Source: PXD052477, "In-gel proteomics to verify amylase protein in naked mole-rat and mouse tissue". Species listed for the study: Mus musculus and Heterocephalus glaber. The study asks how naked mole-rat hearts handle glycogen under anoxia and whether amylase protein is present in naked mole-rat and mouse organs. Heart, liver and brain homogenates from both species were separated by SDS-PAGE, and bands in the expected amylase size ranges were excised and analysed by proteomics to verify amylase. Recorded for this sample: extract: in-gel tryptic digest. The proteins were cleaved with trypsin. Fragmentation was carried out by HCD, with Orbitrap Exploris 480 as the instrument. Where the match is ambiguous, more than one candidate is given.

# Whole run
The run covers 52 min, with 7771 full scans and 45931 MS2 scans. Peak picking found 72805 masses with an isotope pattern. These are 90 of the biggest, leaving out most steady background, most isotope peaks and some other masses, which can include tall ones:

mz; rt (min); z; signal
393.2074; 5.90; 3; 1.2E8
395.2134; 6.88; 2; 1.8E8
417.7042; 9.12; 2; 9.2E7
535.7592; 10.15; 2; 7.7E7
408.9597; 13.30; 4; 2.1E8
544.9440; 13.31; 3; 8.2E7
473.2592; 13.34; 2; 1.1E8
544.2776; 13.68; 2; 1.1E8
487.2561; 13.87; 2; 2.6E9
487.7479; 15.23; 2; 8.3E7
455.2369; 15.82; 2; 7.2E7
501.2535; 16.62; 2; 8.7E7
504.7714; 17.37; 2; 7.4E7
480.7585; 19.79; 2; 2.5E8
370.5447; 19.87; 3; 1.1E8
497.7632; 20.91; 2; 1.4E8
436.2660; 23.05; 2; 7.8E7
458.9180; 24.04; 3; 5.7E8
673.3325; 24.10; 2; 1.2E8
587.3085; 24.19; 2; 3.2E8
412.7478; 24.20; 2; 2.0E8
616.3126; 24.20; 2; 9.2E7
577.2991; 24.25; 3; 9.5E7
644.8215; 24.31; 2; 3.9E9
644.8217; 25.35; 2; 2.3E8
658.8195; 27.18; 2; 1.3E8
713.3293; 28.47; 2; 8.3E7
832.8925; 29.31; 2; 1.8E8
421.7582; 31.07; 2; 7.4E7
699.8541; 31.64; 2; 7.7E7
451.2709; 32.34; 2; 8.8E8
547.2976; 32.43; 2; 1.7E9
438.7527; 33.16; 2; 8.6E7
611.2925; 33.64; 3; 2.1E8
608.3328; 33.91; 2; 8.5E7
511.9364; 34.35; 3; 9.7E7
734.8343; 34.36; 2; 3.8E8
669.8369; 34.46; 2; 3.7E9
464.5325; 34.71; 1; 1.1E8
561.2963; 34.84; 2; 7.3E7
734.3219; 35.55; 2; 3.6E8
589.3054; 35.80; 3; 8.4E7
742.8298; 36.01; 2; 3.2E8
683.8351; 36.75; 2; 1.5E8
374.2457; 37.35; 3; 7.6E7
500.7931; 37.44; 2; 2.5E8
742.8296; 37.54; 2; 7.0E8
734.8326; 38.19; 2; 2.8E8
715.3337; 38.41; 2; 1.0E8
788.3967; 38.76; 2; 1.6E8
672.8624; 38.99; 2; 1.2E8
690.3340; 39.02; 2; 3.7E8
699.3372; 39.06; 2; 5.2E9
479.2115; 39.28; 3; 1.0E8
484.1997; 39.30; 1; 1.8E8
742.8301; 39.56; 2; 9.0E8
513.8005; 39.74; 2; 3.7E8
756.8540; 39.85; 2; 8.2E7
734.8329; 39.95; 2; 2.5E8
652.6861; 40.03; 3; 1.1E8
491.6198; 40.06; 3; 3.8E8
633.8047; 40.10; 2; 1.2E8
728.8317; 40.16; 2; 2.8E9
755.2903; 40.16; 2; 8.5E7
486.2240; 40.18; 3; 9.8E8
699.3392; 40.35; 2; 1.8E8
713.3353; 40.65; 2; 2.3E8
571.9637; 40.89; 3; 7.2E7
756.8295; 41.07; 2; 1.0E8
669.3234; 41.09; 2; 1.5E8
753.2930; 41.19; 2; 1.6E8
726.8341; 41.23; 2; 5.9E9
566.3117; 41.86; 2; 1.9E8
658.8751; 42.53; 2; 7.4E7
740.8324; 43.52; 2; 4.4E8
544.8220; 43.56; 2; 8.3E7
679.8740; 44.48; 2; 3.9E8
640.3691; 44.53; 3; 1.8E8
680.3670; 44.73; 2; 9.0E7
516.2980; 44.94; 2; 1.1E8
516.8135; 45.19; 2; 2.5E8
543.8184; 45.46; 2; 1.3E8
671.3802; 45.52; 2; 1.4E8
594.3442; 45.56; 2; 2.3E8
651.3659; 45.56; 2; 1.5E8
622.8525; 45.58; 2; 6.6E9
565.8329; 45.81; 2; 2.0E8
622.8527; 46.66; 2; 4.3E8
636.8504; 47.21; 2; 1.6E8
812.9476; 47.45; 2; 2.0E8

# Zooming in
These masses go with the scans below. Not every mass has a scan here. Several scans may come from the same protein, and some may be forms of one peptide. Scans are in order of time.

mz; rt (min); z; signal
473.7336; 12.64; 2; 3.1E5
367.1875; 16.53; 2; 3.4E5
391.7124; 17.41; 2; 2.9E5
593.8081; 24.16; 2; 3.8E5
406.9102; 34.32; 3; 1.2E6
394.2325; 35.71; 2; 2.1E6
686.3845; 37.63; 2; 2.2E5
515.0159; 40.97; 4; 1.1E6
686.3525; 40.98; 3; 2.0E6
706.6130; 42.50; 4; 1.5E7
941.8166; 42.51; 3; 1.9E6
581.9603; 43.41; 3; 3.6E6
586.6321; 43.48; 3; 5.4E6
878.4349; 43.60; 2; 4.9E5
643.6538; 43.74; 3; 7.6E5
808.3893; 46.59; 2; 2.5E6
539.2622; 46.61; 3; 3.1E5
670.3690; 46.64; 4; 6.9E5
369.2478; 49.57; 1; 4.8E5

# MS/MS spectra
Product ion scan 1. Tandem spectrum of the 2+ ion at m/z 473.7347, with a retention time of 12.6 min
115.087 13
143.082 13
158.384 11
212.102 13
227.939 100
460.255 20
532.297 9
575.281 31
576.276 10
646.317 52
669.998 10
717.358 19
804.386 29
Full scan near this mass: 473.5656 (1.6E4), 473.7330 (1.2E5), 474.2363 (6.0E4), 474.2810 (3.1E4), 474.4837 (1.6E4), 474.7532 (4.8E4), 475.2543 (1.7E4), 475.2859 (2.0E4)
Fragment matches:
a2+ 115.087
b2+ 143.082
b3-H2O+ 212.102
y4+ 460.255
y5+ 575.281
y6+ 646.317
y7+ 717.358
y8+ 804.386
Leading candidate: AASAADVEGR (0.99)
Source protein: General vesicular transport factor p115 (Uso1, A0AAX6SKS4, Heterocephalus glaber)

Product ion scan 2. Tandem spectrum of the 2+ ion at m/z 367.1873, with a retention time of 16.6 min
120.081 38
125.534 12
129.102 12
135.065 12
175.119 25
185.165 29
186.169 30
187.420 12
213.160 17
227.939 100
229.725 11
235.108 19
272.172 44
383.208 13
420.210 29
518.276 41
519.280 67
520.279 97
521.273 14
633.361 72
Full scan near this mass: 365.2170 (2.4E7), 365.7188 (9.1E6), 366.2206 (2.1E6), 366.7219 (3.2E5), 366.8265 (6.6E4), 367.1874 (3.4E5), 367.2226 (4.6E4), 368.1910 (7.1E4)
Fragment matches: none
Leading candidate: unknown

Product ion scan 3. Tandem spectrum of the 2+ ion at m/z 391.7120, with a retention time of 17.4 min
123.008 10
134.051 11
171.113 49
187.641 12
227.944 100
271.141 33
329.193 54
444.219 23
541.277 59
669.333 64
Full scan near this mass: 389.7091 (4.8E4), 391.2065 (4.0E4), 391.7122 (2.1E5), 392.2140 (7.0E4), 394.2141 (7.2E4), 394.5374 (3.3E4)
Fragment matches:
b2+ 171.113
y5++ 271.141
y3+ 329.193
y4+ 444.219
y5+ 541.277
y7+ 669.333
Leading candidate: LGAPDGPR (0.99)
Source protein: Obscurin (Obscn, A0AAX6SGY5, Heterocephalus glaber)

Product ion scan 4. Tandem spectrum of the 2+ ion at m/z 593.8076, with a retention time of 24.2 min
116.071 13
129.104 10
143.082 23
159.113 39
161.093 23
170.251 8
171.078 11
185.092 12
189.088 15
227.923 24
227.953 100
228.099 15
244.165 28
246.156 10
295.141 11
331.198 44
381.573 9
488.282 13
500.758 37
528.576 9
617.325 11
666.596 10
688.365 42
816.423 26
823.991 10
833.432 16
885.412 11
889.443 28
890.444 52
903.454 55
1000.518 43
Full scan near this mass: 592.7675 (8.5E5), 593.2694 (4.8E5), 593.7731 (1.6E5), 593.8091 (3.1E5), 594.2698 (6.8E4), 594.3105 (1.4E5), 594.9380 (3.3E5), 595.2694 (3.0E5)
Fragment matches:
a2+ 159.113
y2+ 246.156
y4+ 488.282
y9++ 500.758
y5+ 617.325
y6+ 688.365
y7+ 816.423
y8+ 903.454
y9+ 1000.518
Leading candidate: SVPSQAEIEAR (0.99)
Source protein: Abscission/NoCut checkpoint regulator (Zfyve19, Q9DAZ9, Mus musculus)

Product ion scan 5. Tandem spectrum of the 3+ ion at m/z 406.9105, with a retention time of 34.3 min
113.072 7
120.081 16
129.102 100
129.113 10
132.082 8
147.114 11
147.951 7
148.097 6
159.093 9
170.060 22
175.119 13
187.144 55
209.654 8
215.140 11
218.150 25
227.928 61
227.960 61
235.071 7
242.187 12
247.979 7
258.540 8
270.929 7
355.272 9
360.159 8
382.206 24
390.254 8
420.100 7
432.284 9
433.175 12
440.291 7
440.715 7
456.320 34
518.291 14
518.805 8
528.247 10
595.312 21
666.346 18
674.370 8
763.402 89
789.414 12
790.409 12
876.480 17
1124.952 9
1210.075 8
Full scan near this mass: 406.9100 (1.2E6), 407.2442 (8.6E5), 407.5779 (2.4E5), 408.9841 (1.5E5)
Fragment matches:
y1-H2O+ 129.102
y1+ 147.114
a2+ 187.144
b2+ 215.140
y2+ 218.150
internal-LKI 355.272
y7++ 382.206
y4+ 432.284
internal-PAM(diox)T 433.175
b4+ 456.320
y5+ 595.312
y6+ 666.346
y7+ 763.402
y8+ 876.480
Leading candidate: TLKIPAM(diox)TIAK (0.90)
Source protein: 60 kDa heat shock protein, mitochondrial (Hspd1, A0AAX6SAG1, Heterocephalus glaber)

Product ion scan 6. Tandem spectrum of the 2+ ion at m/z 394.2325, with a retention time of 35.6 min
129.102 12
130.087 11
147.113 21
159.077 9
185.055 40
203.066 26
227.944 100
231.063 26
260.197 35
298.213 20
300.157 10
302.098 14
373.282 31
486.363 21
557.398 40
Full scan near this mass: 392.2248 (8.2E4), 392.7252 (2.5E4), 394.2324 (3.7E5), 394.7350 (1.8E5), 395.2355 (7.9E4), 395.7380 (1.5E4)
Fragment matches:
y1-H2O+ 129.102
y1-NH3+ 130.087
y1+ 147.113
a2+ 203.066
b2+ 231.063
y2+ 260.197
internal-ALL 298.213
internal-DAL 300.157
b3+ 302.098
y3+ 373.282
y4+ 486.363
y5+ 557.398
Leading candidate: DDALLLK (0.98)
Source protein: 60 kDa heat shock protein, mitochondrial (Hspd1, A0AAX6SAG1, Heterocephalus glaber)

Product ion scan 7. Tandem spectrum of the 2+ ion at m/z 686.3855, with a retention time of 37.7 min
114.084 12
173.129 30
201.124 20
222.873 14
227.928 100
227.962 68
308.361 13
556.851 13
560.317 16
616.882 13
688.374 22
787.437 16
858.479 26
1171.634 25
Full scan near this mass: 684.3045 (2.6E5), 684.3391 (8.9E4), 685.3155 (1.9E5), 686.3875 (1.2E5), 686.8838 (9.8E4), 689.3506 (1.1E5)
Fragment matches:
a2+ 173.129
b2+ 201.124
y5+ 560.317
y6+ 688.374
y7+ 787.437
y8+ 858.479
y11+ 1171.634
Leading candidate: TVAELAVQGNLTR (0.90)
Source protein: Obscurin (Obscn, A0AAX6SGY5, Heterocephalus glaber)

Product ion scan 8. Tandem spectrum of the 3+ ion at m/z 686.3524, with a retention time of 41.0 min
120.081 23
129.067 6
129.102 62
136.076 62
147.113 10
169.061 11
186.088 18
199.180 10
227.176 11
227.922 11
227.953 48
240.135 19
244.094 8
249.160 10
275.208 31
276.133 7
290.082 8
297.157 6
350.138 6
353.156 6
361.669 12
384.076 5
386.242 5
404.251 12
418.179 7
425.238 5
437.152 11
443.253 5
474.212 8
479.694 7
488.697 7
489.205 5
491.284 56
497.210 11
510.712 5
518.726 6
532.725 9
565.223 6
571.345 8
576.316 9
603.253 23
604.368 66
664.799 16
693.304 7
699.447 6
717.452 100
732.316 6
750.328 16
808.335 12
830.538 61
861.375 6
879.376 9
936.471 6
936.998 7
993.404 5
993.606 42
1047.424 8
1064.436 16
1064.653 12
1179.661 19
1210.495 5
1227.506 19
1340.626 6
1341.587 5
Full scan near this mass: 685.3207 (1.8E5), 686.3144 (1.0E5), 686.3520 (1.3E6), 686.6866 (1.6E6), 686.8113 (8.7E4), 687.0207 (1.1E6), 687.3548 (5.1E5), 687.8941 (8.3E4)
Fragment matches:
imm. F 120.081
y1-H2O+ 129.102
imm. Y 136.076
y1+ 147.113
b2-NH3+ 169.061
b2+ 186.088
internal-IL-CO 199.180
internal-IL 227.176
internal-QD 244.094
y2+ 275.208
internal-FQ 276.133
internal-C(cam)E 290.082
b3-NH3+ 297.157
internal-DAY 350.138
y3-H2O+ 386.242
y3+ 404.251
internal-KC(cam)E 418.179
internal-C(cam)EF 437.152
internal-LLSE 443.253
b4+ 474.212
b8-NH3++ 488.697
y4+ 491.284
b8++ 497.210
b9++ 532.725
b5+ 603.253
y5+ 604.368
y6-H2O+ 699.447
y6+ 717.452
b6-H2O+ 732.316
b6+ 750.328
y7+ 830.538
y15++ 936.471
b8+ 993.404
y8+ 993.606
b9-NH3+ 1047.424
b9+ 1064.436
y9+ 1064.653
y10+ 1179.661
b10-NH3+ 1210.495
b10+ 1227.506
Leading candidate: GQKC(cam)EFQDAYILLSEKK (0.99)
Source protein: 60 kDa heat shock protein, mitochondrial (Hspd1, A0AAX6SAG1, Heterocephalus glaber)

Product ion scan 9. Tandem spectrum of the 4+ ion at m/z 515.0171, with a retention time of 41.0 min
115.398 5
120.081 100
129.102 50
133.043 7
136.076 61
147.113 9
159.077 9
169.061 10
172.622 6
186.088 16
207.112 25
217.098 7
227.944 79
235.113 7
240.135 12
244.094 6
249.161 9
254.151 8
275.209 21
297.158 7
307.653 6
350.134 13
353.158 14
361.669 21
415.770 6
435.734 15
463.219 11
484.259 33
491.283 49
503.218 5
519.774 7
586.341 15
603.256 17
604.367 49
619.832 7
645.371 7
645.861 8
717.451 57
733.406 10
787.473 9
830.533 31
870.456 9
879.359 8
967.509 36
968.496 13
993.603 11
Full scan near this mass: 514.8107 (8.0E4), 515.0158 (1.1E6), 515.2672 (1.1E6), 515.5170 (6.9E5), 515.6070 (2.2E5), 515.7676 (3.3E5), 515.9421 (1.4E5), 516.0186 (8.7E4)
The same neutral mass as scan 8, in a different charge state and at about the same time. The peaks in common include that scan's b5+, y1+, y2+, y4+, y5+, y6+, y7+ and y8+.
Fragment matches:
imm. F 120.081
y1-H2O+ 129.102
imm. C(cam) 133.043
imm. Y 136.076
y1+ 147.113
b2-NH3+ 169.061
b2+ 186.088
internal-QD 244.094
y2+ 275.209
b3-NH3+ 297.158
internal-DAY 350.134
y7++ 415.770
internal-DAYI 463.219
y4+ 491.283
b5+ 603.256
y5+ 604.367
y11-NH3++ 645.861
y6+ 717.451
y7+ 830.533
y8+ 993.603
Leading candidate: GQKC(cam)EFQDAYILLSEKK (0.99)
Source protein: 60 kDa heat shock protein, mitochondrial (Hspd1, A0AAX6SAG1, Heterocephalus glaber)

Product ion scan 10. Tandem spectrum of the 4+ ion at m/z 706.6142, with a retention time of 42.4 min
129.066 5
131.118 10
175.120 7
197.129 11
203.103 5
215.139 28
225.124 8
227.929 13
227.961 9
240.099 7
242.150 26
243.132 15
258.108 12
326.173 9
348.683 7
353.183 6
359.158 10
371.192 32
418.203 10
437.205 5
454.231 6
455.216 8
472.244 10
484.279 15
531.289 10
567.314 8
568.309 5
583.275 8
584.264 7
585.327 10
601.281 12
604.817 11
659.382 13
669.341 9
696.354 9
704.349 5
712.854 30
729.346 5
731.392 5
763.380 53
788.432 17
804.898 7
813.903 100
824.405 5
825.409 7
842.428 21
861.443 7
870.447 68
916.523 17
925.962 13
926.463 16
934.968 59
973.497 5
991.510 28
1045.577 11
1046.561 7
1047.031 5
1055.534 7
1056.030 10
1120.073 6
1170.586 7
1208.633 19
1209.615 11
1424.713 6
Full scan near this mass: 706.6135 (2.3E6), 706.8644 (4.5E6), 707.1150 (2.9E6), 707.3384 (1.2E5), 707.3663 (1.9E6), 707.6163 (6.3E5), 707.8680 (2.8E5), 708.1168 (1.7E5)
Fragment matches:
y1+ 175.120
internal-IT-H2O 197.129
internal-TT 203.103
internal-IT 215.139
b2-NH3+ 225.124
internal-QE-H2O 240.099
b2+ 242.150
internal-EI 243.132
internal-QE 258.108
b3-H2O+ 353.183
internal-TEQ 359.158
b3+ 371.192
y3+ 418.203
internal-QEIT 472.244
b4+ 484.279
y4+ 531.289
b5-H2O+ 567.314
b5+ 585.327
y9++ 604.817
y5+ 659.382
y10++ 669.341
b6-H2O+ 696.354
y11-NH3++ 704.349
y11++ 712.854
y12++ 763.380
y6+ 788.432
y13-H2O++ 804.898
y13++ 813.903
b7-H2O+ 824.405
b7-NH3+ 825.409
b7+ 842.428
y21+++ 861.443
y14++ 870.447
y7+ 916.523
y15-H2O++ 925.962
y15-NH3++ 926.463
y15++ 934.968
y16++ 991.510
y8+ 1045.577
y17-NH3++ 1047.031
y17++ 1055.534
y17++ 13C 1056.030
y18++ 1120.073
y19++ 1170.586
y9+ 1208.633
y11+ 1424.713
Leading candidate: IQEITEQLEITTSEYEKEKLNER (0.99)
Source protein: 60 kDa heat shock protein, mitochondrial (Hspd1, A0AAX6SAG1, Heterocephalus glaber)

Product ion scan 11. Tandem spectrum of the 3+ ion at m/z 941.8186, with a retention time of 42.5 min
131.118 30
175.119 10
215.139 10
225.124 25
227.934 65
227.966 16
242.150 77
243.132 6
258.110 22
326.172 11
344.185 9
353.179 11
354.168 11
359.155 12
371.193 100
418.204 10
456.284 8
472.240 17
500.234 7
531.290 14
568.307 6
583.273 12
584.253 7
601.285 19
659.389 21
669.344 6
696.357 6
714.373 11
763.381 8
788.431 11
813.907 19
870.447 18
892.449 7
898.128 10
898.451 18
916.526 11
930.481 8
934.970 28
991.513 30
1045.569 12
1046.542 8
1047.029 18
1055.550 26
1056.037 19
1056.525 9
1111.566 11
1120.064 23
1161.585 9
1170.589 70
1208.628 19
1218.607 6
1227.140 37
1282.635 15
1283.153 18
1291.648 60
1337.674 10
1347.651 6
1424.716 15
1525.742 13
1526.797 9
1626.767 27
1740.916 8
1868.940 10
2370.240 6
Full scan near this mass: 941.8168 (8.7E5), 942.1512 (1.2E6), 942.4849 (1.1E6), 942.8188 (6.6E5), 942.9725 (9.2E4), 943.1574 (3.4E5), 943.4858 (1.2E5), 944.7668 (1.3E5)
Same neutral mass as scan 10, in a different charge state and at about the same time. Shared peaks include scan 10's y12++, y13++, y14++, y15++, y16++, y17++, y18++ and y19++.
Fragment matches:
y1+ 175.119
internal-IT 215.139
b2-NH3+ 225.124
b2+ 242.150
internal-QE 258.110
internal-EIT-H2O 326.172
internal-EIT 344.185
b3-H2O+ 353.179
b3-NH3+ 354.168
internal-TEQ 359.155
b3+ 371.193
y3+ 418.204
internal-QEIT 472.240
internal-EQLE 500.234
y4+ 531.290
b5-NH3+ 568.307
y5+ 659.389
y10++ 669.344
b6-H2O+ 696.357
b6+ 714.373
y12++ 763.381
y6+ 788.431
y13++ 813.907
y14++ 870.447
y7+ 916.526
y15++ 934.970
y16++ 991.513
y8+ 1045.569
y17-H2O++ 1046.542
y17-NH3++ 1047.029
y17++ 1055.550
y18-NH3++ 1111.566
y18++ 1120.064
y19-H2O++ 1161.585
y19++ 1170.589
y9+ 1208.628
y20-NH3++ 1218.607
y20++ 1227.140
y21-H2O++ 1282.635
y21-NH3++ 1283.153
y21++ 1291.648
y10+ 1337.674
y11+ 1424.716
y12+ 1525.742
y15+ 1868.940
Leading candidate: IQEITEQLEITTSEYEKEKLNER (0.99)
Source protein: 60 kDa heat shock protein, mitochondrial (Hspd1, A0AAX6SAG1, Heterocephalus glaber)

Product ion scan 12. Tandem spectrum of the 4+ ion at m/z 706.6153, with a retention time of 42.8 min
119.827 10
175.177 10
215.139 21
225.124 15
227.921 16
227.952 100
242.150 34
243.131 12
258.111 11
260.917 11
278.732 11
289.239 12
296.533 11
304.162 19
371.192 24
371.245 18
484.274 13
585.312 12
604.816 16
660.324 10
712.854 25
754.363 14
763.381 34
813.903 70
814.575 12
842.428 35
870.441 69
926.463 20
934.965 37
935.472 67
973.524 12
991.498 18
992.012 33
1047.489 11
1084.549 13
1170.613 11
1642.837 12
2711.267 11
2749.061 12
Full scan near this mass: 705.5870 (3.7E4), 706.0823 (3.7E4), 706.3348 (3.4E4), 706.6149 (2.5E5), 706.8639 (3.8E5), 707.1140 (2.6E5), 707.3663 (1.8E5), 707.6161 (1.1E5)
Same neutral mass as scan 11, at another charge and at about the same time. Shared peaks include that scan's b2+, b3+, y12++, y13++, y14++, y15++ and y16++.
Fragment matches:
internal-IT 215.139
b2-NH3+ 225.124
b2+ 242.150
y2+ 304.162
b3+ 371.192
b4+ 484.274
y9++ 604.816
y10-H2O++ 660.324
y11++ 712.854
y12-H2O++ 754.363
y12++ 763.381
y13++ 813.903
b7+ 842.428
y14++ 870.441
y15-NH3++ 926.463
y15++ 934.965
y15++ 13C 935.472
y16++ 991.498
b9+ 1084.549
Leading candidate: IQEITEQLEITTSEYEKEKLNER (0.99)
Source protein: 60 kDa heat shock protein, mitochondrial (Hspd1, A0AAX6SAG1, Heterocephalus glaber)

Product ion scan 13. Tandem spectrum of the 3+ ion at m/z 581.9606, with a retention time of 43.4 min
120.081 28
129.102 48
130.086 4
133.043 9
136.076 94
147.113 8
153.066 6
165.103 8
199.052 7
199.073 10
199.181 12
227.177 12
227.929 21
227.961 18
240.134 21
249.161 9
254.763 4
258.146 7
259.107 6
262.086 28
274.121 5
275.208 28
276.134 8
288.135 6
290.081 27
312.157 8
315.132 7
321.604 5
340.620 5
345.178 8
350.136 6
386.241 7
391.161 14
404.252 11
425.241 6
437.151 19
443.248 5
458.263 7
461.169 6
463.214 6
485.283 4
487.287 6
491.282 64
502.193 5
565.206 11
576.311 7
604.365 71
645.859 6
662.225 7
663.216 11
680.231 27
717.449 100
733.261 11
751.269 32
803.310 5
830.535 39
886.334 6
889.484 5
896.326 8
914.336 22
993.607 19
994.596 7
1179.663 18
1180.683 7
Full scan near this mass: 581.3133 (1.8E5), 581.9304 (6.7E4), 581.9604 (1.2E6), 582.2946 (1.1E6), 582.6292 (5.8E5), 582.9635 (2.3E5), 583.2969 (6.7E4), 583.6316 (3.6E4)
Compared with scan 8, the neutral mass is about 313.18 Da lighter. Shared peaks include that scan's y2+, y3+, y4+, y5+, y6+, y7+, y8+ and y10+. Moved by the same mass: scan 8's b5+ to 290.081 (b2+ here), b6+ to 437.151 (b3+ here), b8+ to 680.231 (b5+ here), b9+ to 751.269 (b6+ here), b10+ to 914.336 (b7+ here).
Fragment matches:
imm. F 120.081
y1-H2O+ 129.102
y1-NH3+ 130.086
a1+ 133.043
imm. Y 136.076
y1+ 147.113
internal-IL-CO 199.181
internal-IL 227.177
internal-EK-H2O 240.134
internal-EK 258.146
a2+ 262.086
y2+ 275.208
internal-FQ 276.134
b2+ 290.081
internal-QDA 315.132
internal-SEK 345.178
internal-DAY 350.136
y3-H2O+ 386.241
internal-FQD 391.161
y3+ 404.252
b3+ 437.151
internal-LLSE 443.248
internal-LSEK 458.263
y4+ 491.282
b4+ 565.206
y5+ 604.365
y11-NH3++ 645.859
b5-H2O+ 662.225
b5-NH3+ 663.216
b5+ 680.231
y6+ 717.449
b6-H2O+ 733.261
b6+ 751.269
y7+ 830.535
b7-H2O+ 896.326
b7+ 914.336
y8+ 993.607
y10+ 1179.663
Leading candidate: C(cam)EFQDAYILLSEKK (0.99)
Source protein: 60 kDa heat shock protein, mitochondrial (Hspd1, A0AAX6SAG1, Heterocephalus glaber)

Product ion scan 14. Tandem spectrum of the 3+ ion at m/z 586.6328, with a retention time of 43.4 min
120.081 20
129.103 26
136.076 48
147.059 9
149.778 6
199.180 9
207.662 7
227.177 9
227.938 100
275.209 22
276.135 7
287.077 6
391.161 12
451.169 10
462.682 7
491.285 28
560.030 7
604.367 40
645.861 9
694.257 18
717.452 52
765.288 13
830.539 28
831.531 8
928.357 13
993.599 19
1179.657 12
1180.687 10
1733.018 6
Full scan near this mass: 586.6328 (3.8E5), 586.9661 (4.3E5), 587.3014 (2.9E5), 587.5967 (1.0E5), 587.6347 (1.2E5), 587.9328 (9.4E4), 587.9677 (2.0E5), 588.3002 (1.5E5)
Relative to scan 13, this peptide measures about 14.02 Da heavier. Recurring here: that scan's y2+, y4+, y5+, y6+, y7+, y8+ and y10+. Moved by the same mass: scan 13's b3+ to 451.169, b5+ to 694.257, b6+ to 765.288, b7+ to 928.357.
Fragment matches:
imm. F 120.081
y1-H2O+ 129.103
imm. Y 136.076
internal-IL-CO 199.180
internal-IL 227.177
y2+ 275.209
internal-FQ 276.135
internal-FQD 391.161
b3+ 451.169
y4+ 491.285
y5+ 604.367
y11-NH3++ 645.861
b5+ 694.257
y6+ 717.452
b6+ 765.288
y7+ 830.539
b7+ 928.357
y8+ 993.599
y10+ 1179.657
Leading candidate: C(cam)E(me)FQDAYILLSEKK (0.90)
Source protein: 60 kDa heat shock protein, mitochondrial (Hspd1, A0AAX6SAG1, Heterocephalus glaber)

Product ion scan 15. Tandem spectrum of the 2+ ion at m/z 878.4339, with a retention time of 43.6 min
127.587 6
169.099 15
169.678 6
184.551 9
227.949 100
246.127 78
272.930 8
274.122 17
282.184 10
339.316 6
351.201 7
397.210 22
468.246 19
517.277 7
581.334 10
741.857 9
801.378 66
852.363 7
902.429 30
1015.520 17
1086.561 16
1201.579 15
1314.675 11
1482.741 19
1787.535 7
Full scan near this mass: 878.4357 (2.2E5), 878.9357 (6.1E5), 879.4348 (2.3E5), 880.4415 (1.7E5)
Fragment matches:
internal-PA 169.099
a2+ 246.127
b2+ 274.122
internal-IPA 282.184
internal-PALD 397.210
internal-PALDA 468.246
internal-PALDAL 581.334
y7+ 801.378
y8+ 902.429
y9+ 1015.520
y10+ 1086.561
y11+ 1201.579
y12+ 1314.675
y14+ 1482.741
Leading candidate: C(cam)IPALDALTPANEDQK (0.90)
Source protein: 60 kDa heat shock protein, mitochondrial (Hspd1, A0AAX6SAG1, Heterocephalus glaber)

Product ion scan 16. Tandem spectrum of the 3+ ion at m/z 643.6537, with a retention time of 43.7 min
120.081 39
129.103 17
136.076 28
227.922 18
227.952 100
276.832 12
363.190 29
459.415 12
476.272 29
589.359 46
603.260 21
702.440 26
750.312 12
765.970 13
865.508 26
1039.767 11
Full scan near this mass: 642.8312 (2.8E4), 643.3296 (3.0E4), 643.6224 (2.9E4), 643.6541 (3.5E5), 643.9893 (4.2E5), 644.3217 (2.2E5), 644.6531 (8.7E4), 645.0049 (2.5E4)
Compared with scan 8, the neutral mass is about 128.10 Da lighter. Recurring here: that scan's b5+. Shifted by that mass: scan 8's y4+ to 363.190 (y3+ here), y5+ to 476.272 (y4+ here), y6+ to 589.359 (y5+ here), y7+ to 702.440 (y6+ here), y8+ to 865.508 (y7+ here).
Fragment matches:
imm. F 120.081
y1-H2O+ 129.103
imm. Y 136.076
y3+ 363.190
y4+ 476.272
y5+ 589.359
b5+ 603.260
y6+ 702.440
y7+ 865.508
Leading candidate: GQKC(cam)EFQDAYILLSEK (0.90)
Source protein: 60 kDa heat shock protein, mitochondrial (Hspd1, A0AAX6SAG1, Heterocephalus glaber)

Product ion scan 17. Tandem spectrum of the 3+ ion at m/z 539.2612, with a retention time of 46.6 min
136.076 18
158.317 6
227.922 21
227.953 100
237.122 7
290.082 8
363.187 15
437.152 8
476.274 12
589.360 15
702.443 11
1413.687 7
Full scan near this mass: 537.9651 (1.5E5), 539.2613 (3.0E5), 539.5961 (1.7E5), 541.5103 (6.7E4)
Against scan 13, the neutral mass is about 128.10 Da lighter. Recurring here: scan 13's b2+ and b3+. Shifted by that mass: that scan's y4+ to 363.187 (y3+ here), y5+ to 476.274 (y4+ here), y6+ to 589.360 (y5+ here), y7+ to 702.443 (y6+ here).
Fragment matches:
imm. Y 136.076
b2+ 290.082
y3+ 363.187
b3+ 437.152
y4+ 476.274
y5+ 589.360
y6+ 702.443
Leading candidate: C(cam)EFQDAYILLSEK (0.99)
Source protein: 60 kDa heat shock protein, mitochondrial (Hspd1, A0AAX6SAG1, Heterocephalus glaber)

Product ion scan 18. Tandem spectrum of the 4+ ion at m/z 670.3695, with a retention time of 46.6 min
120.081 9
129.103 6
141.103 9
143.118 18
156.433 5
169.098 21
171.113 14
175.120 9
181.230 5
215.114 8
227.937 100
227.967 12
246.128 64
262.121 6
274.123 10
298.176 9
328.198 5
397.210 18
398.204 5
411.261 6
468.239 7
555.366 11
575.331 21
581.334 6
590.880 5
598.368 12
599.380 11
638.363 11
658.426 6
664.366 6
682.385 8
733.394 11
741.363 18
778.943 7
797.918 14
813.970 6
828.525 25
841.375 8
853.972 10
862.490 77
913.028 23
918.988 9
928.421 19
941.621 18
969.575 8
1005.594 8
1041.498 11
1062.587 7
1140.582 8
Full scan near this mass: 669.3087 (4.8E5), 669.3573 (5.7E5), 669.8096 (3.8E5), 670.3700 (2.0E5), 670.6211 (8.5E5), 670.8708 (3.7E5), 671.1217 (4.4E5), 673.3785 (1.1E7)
Fragment matches:
internal-PA-CO 141.103
internal-IG-CO 143.118
internal-PA 169.098
internal-IG 171.113
y1+ 175.120
a2+ 246.128
b2+ 274.123
internal-PALD 397.210
y15+++ 575.331
internal-PALDAL 581.334
y10-NH3++ 590.880
y10++ 599.380
y5+ 658.426
b7+ 741.363
y14++ 813.970
y7+ 828.525
y15-NH3++ 853.972
y15++ 862.490
y16++ 913.028
y8+ 941.621
y19++ 1062.587
Leading candidate: C(cam)IPALDALTPANEDQKIGIEIIKR (0.90)
Source protein: 60 kDa heat shock protein, mitochondrial (Hspd1, A0AAX6SAG1, Heterocephalus glaber)

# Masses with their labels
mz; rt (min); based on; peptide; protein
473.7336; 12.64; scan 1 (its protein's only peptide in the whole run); AASAADVEGR; Uso1 (rests on one peptide)
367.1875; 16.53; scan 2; unlabelled; -
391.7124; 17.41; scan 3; LGAPDGPR; Obscn
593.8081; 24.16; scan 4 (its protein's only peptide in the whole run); SVPSQAEIEAR; Zfyve19 (rests on one peptide)
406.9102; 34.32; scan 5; TLKIPAM(diox)TIAK; Hspd1
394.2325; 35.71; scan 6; DDALLLK; Hspd1
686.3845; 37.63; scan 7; TVAELAVQGNLTR; Obscn
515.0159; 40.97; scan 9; GQKC(cam)EFQDAYILLSEKK; Hspd1
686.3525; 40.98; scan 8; GQKC(cam)EFQDAYILLSEKK; Hspd1
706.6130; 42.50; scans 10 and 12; IQEITEQLEITTSEYEKEKLNER; Hspd1
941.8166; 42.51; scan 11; IQEITEQLEITTSEYEKEKLNER; Hspd1
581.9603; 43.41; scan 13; C(cam)EFQDAYILLSEKK; Hspd1
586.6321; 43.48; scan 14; C(cam)E(me)FQDAYILLSEKK; Hspd1
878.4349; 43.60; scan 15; C(cam)IPALDALTPANEDQK; Hspd1
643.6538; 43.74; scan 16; GQKC(cam)EFQDAYILLSEK; Hspd1
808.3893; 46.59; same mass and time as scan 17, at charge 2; C(cam)EFQDAYILLSEK; Hspd1
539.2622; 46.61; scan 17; C(cam)EFQDAYILLSEK; Hspd1
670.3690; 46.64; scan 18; C(cam)IPALDALTPANEDQKIGIEIIKR; Hspd1
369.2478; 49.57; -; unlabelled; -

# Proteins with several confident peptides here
- Scans 3 and 7: 2 peptides of Obscurin (Obscn, A0AAX6SGY5, Heterocephalus glaber). These scans cover residues 150-157 and 410-422 of its 8175 residues.
- Scans 5, 6, 8, 9, 10, 11, 12, 13, 14, 15, 16, 17 and 18: 9 peptides of 60 kDa heat shock protein, mitochondrial (Hspd1, A0AAX6SAG1, Heterocephalus glaber). These scans cover residues 234-250, 353-359, 371-393 and 447-481 of its 573 residues.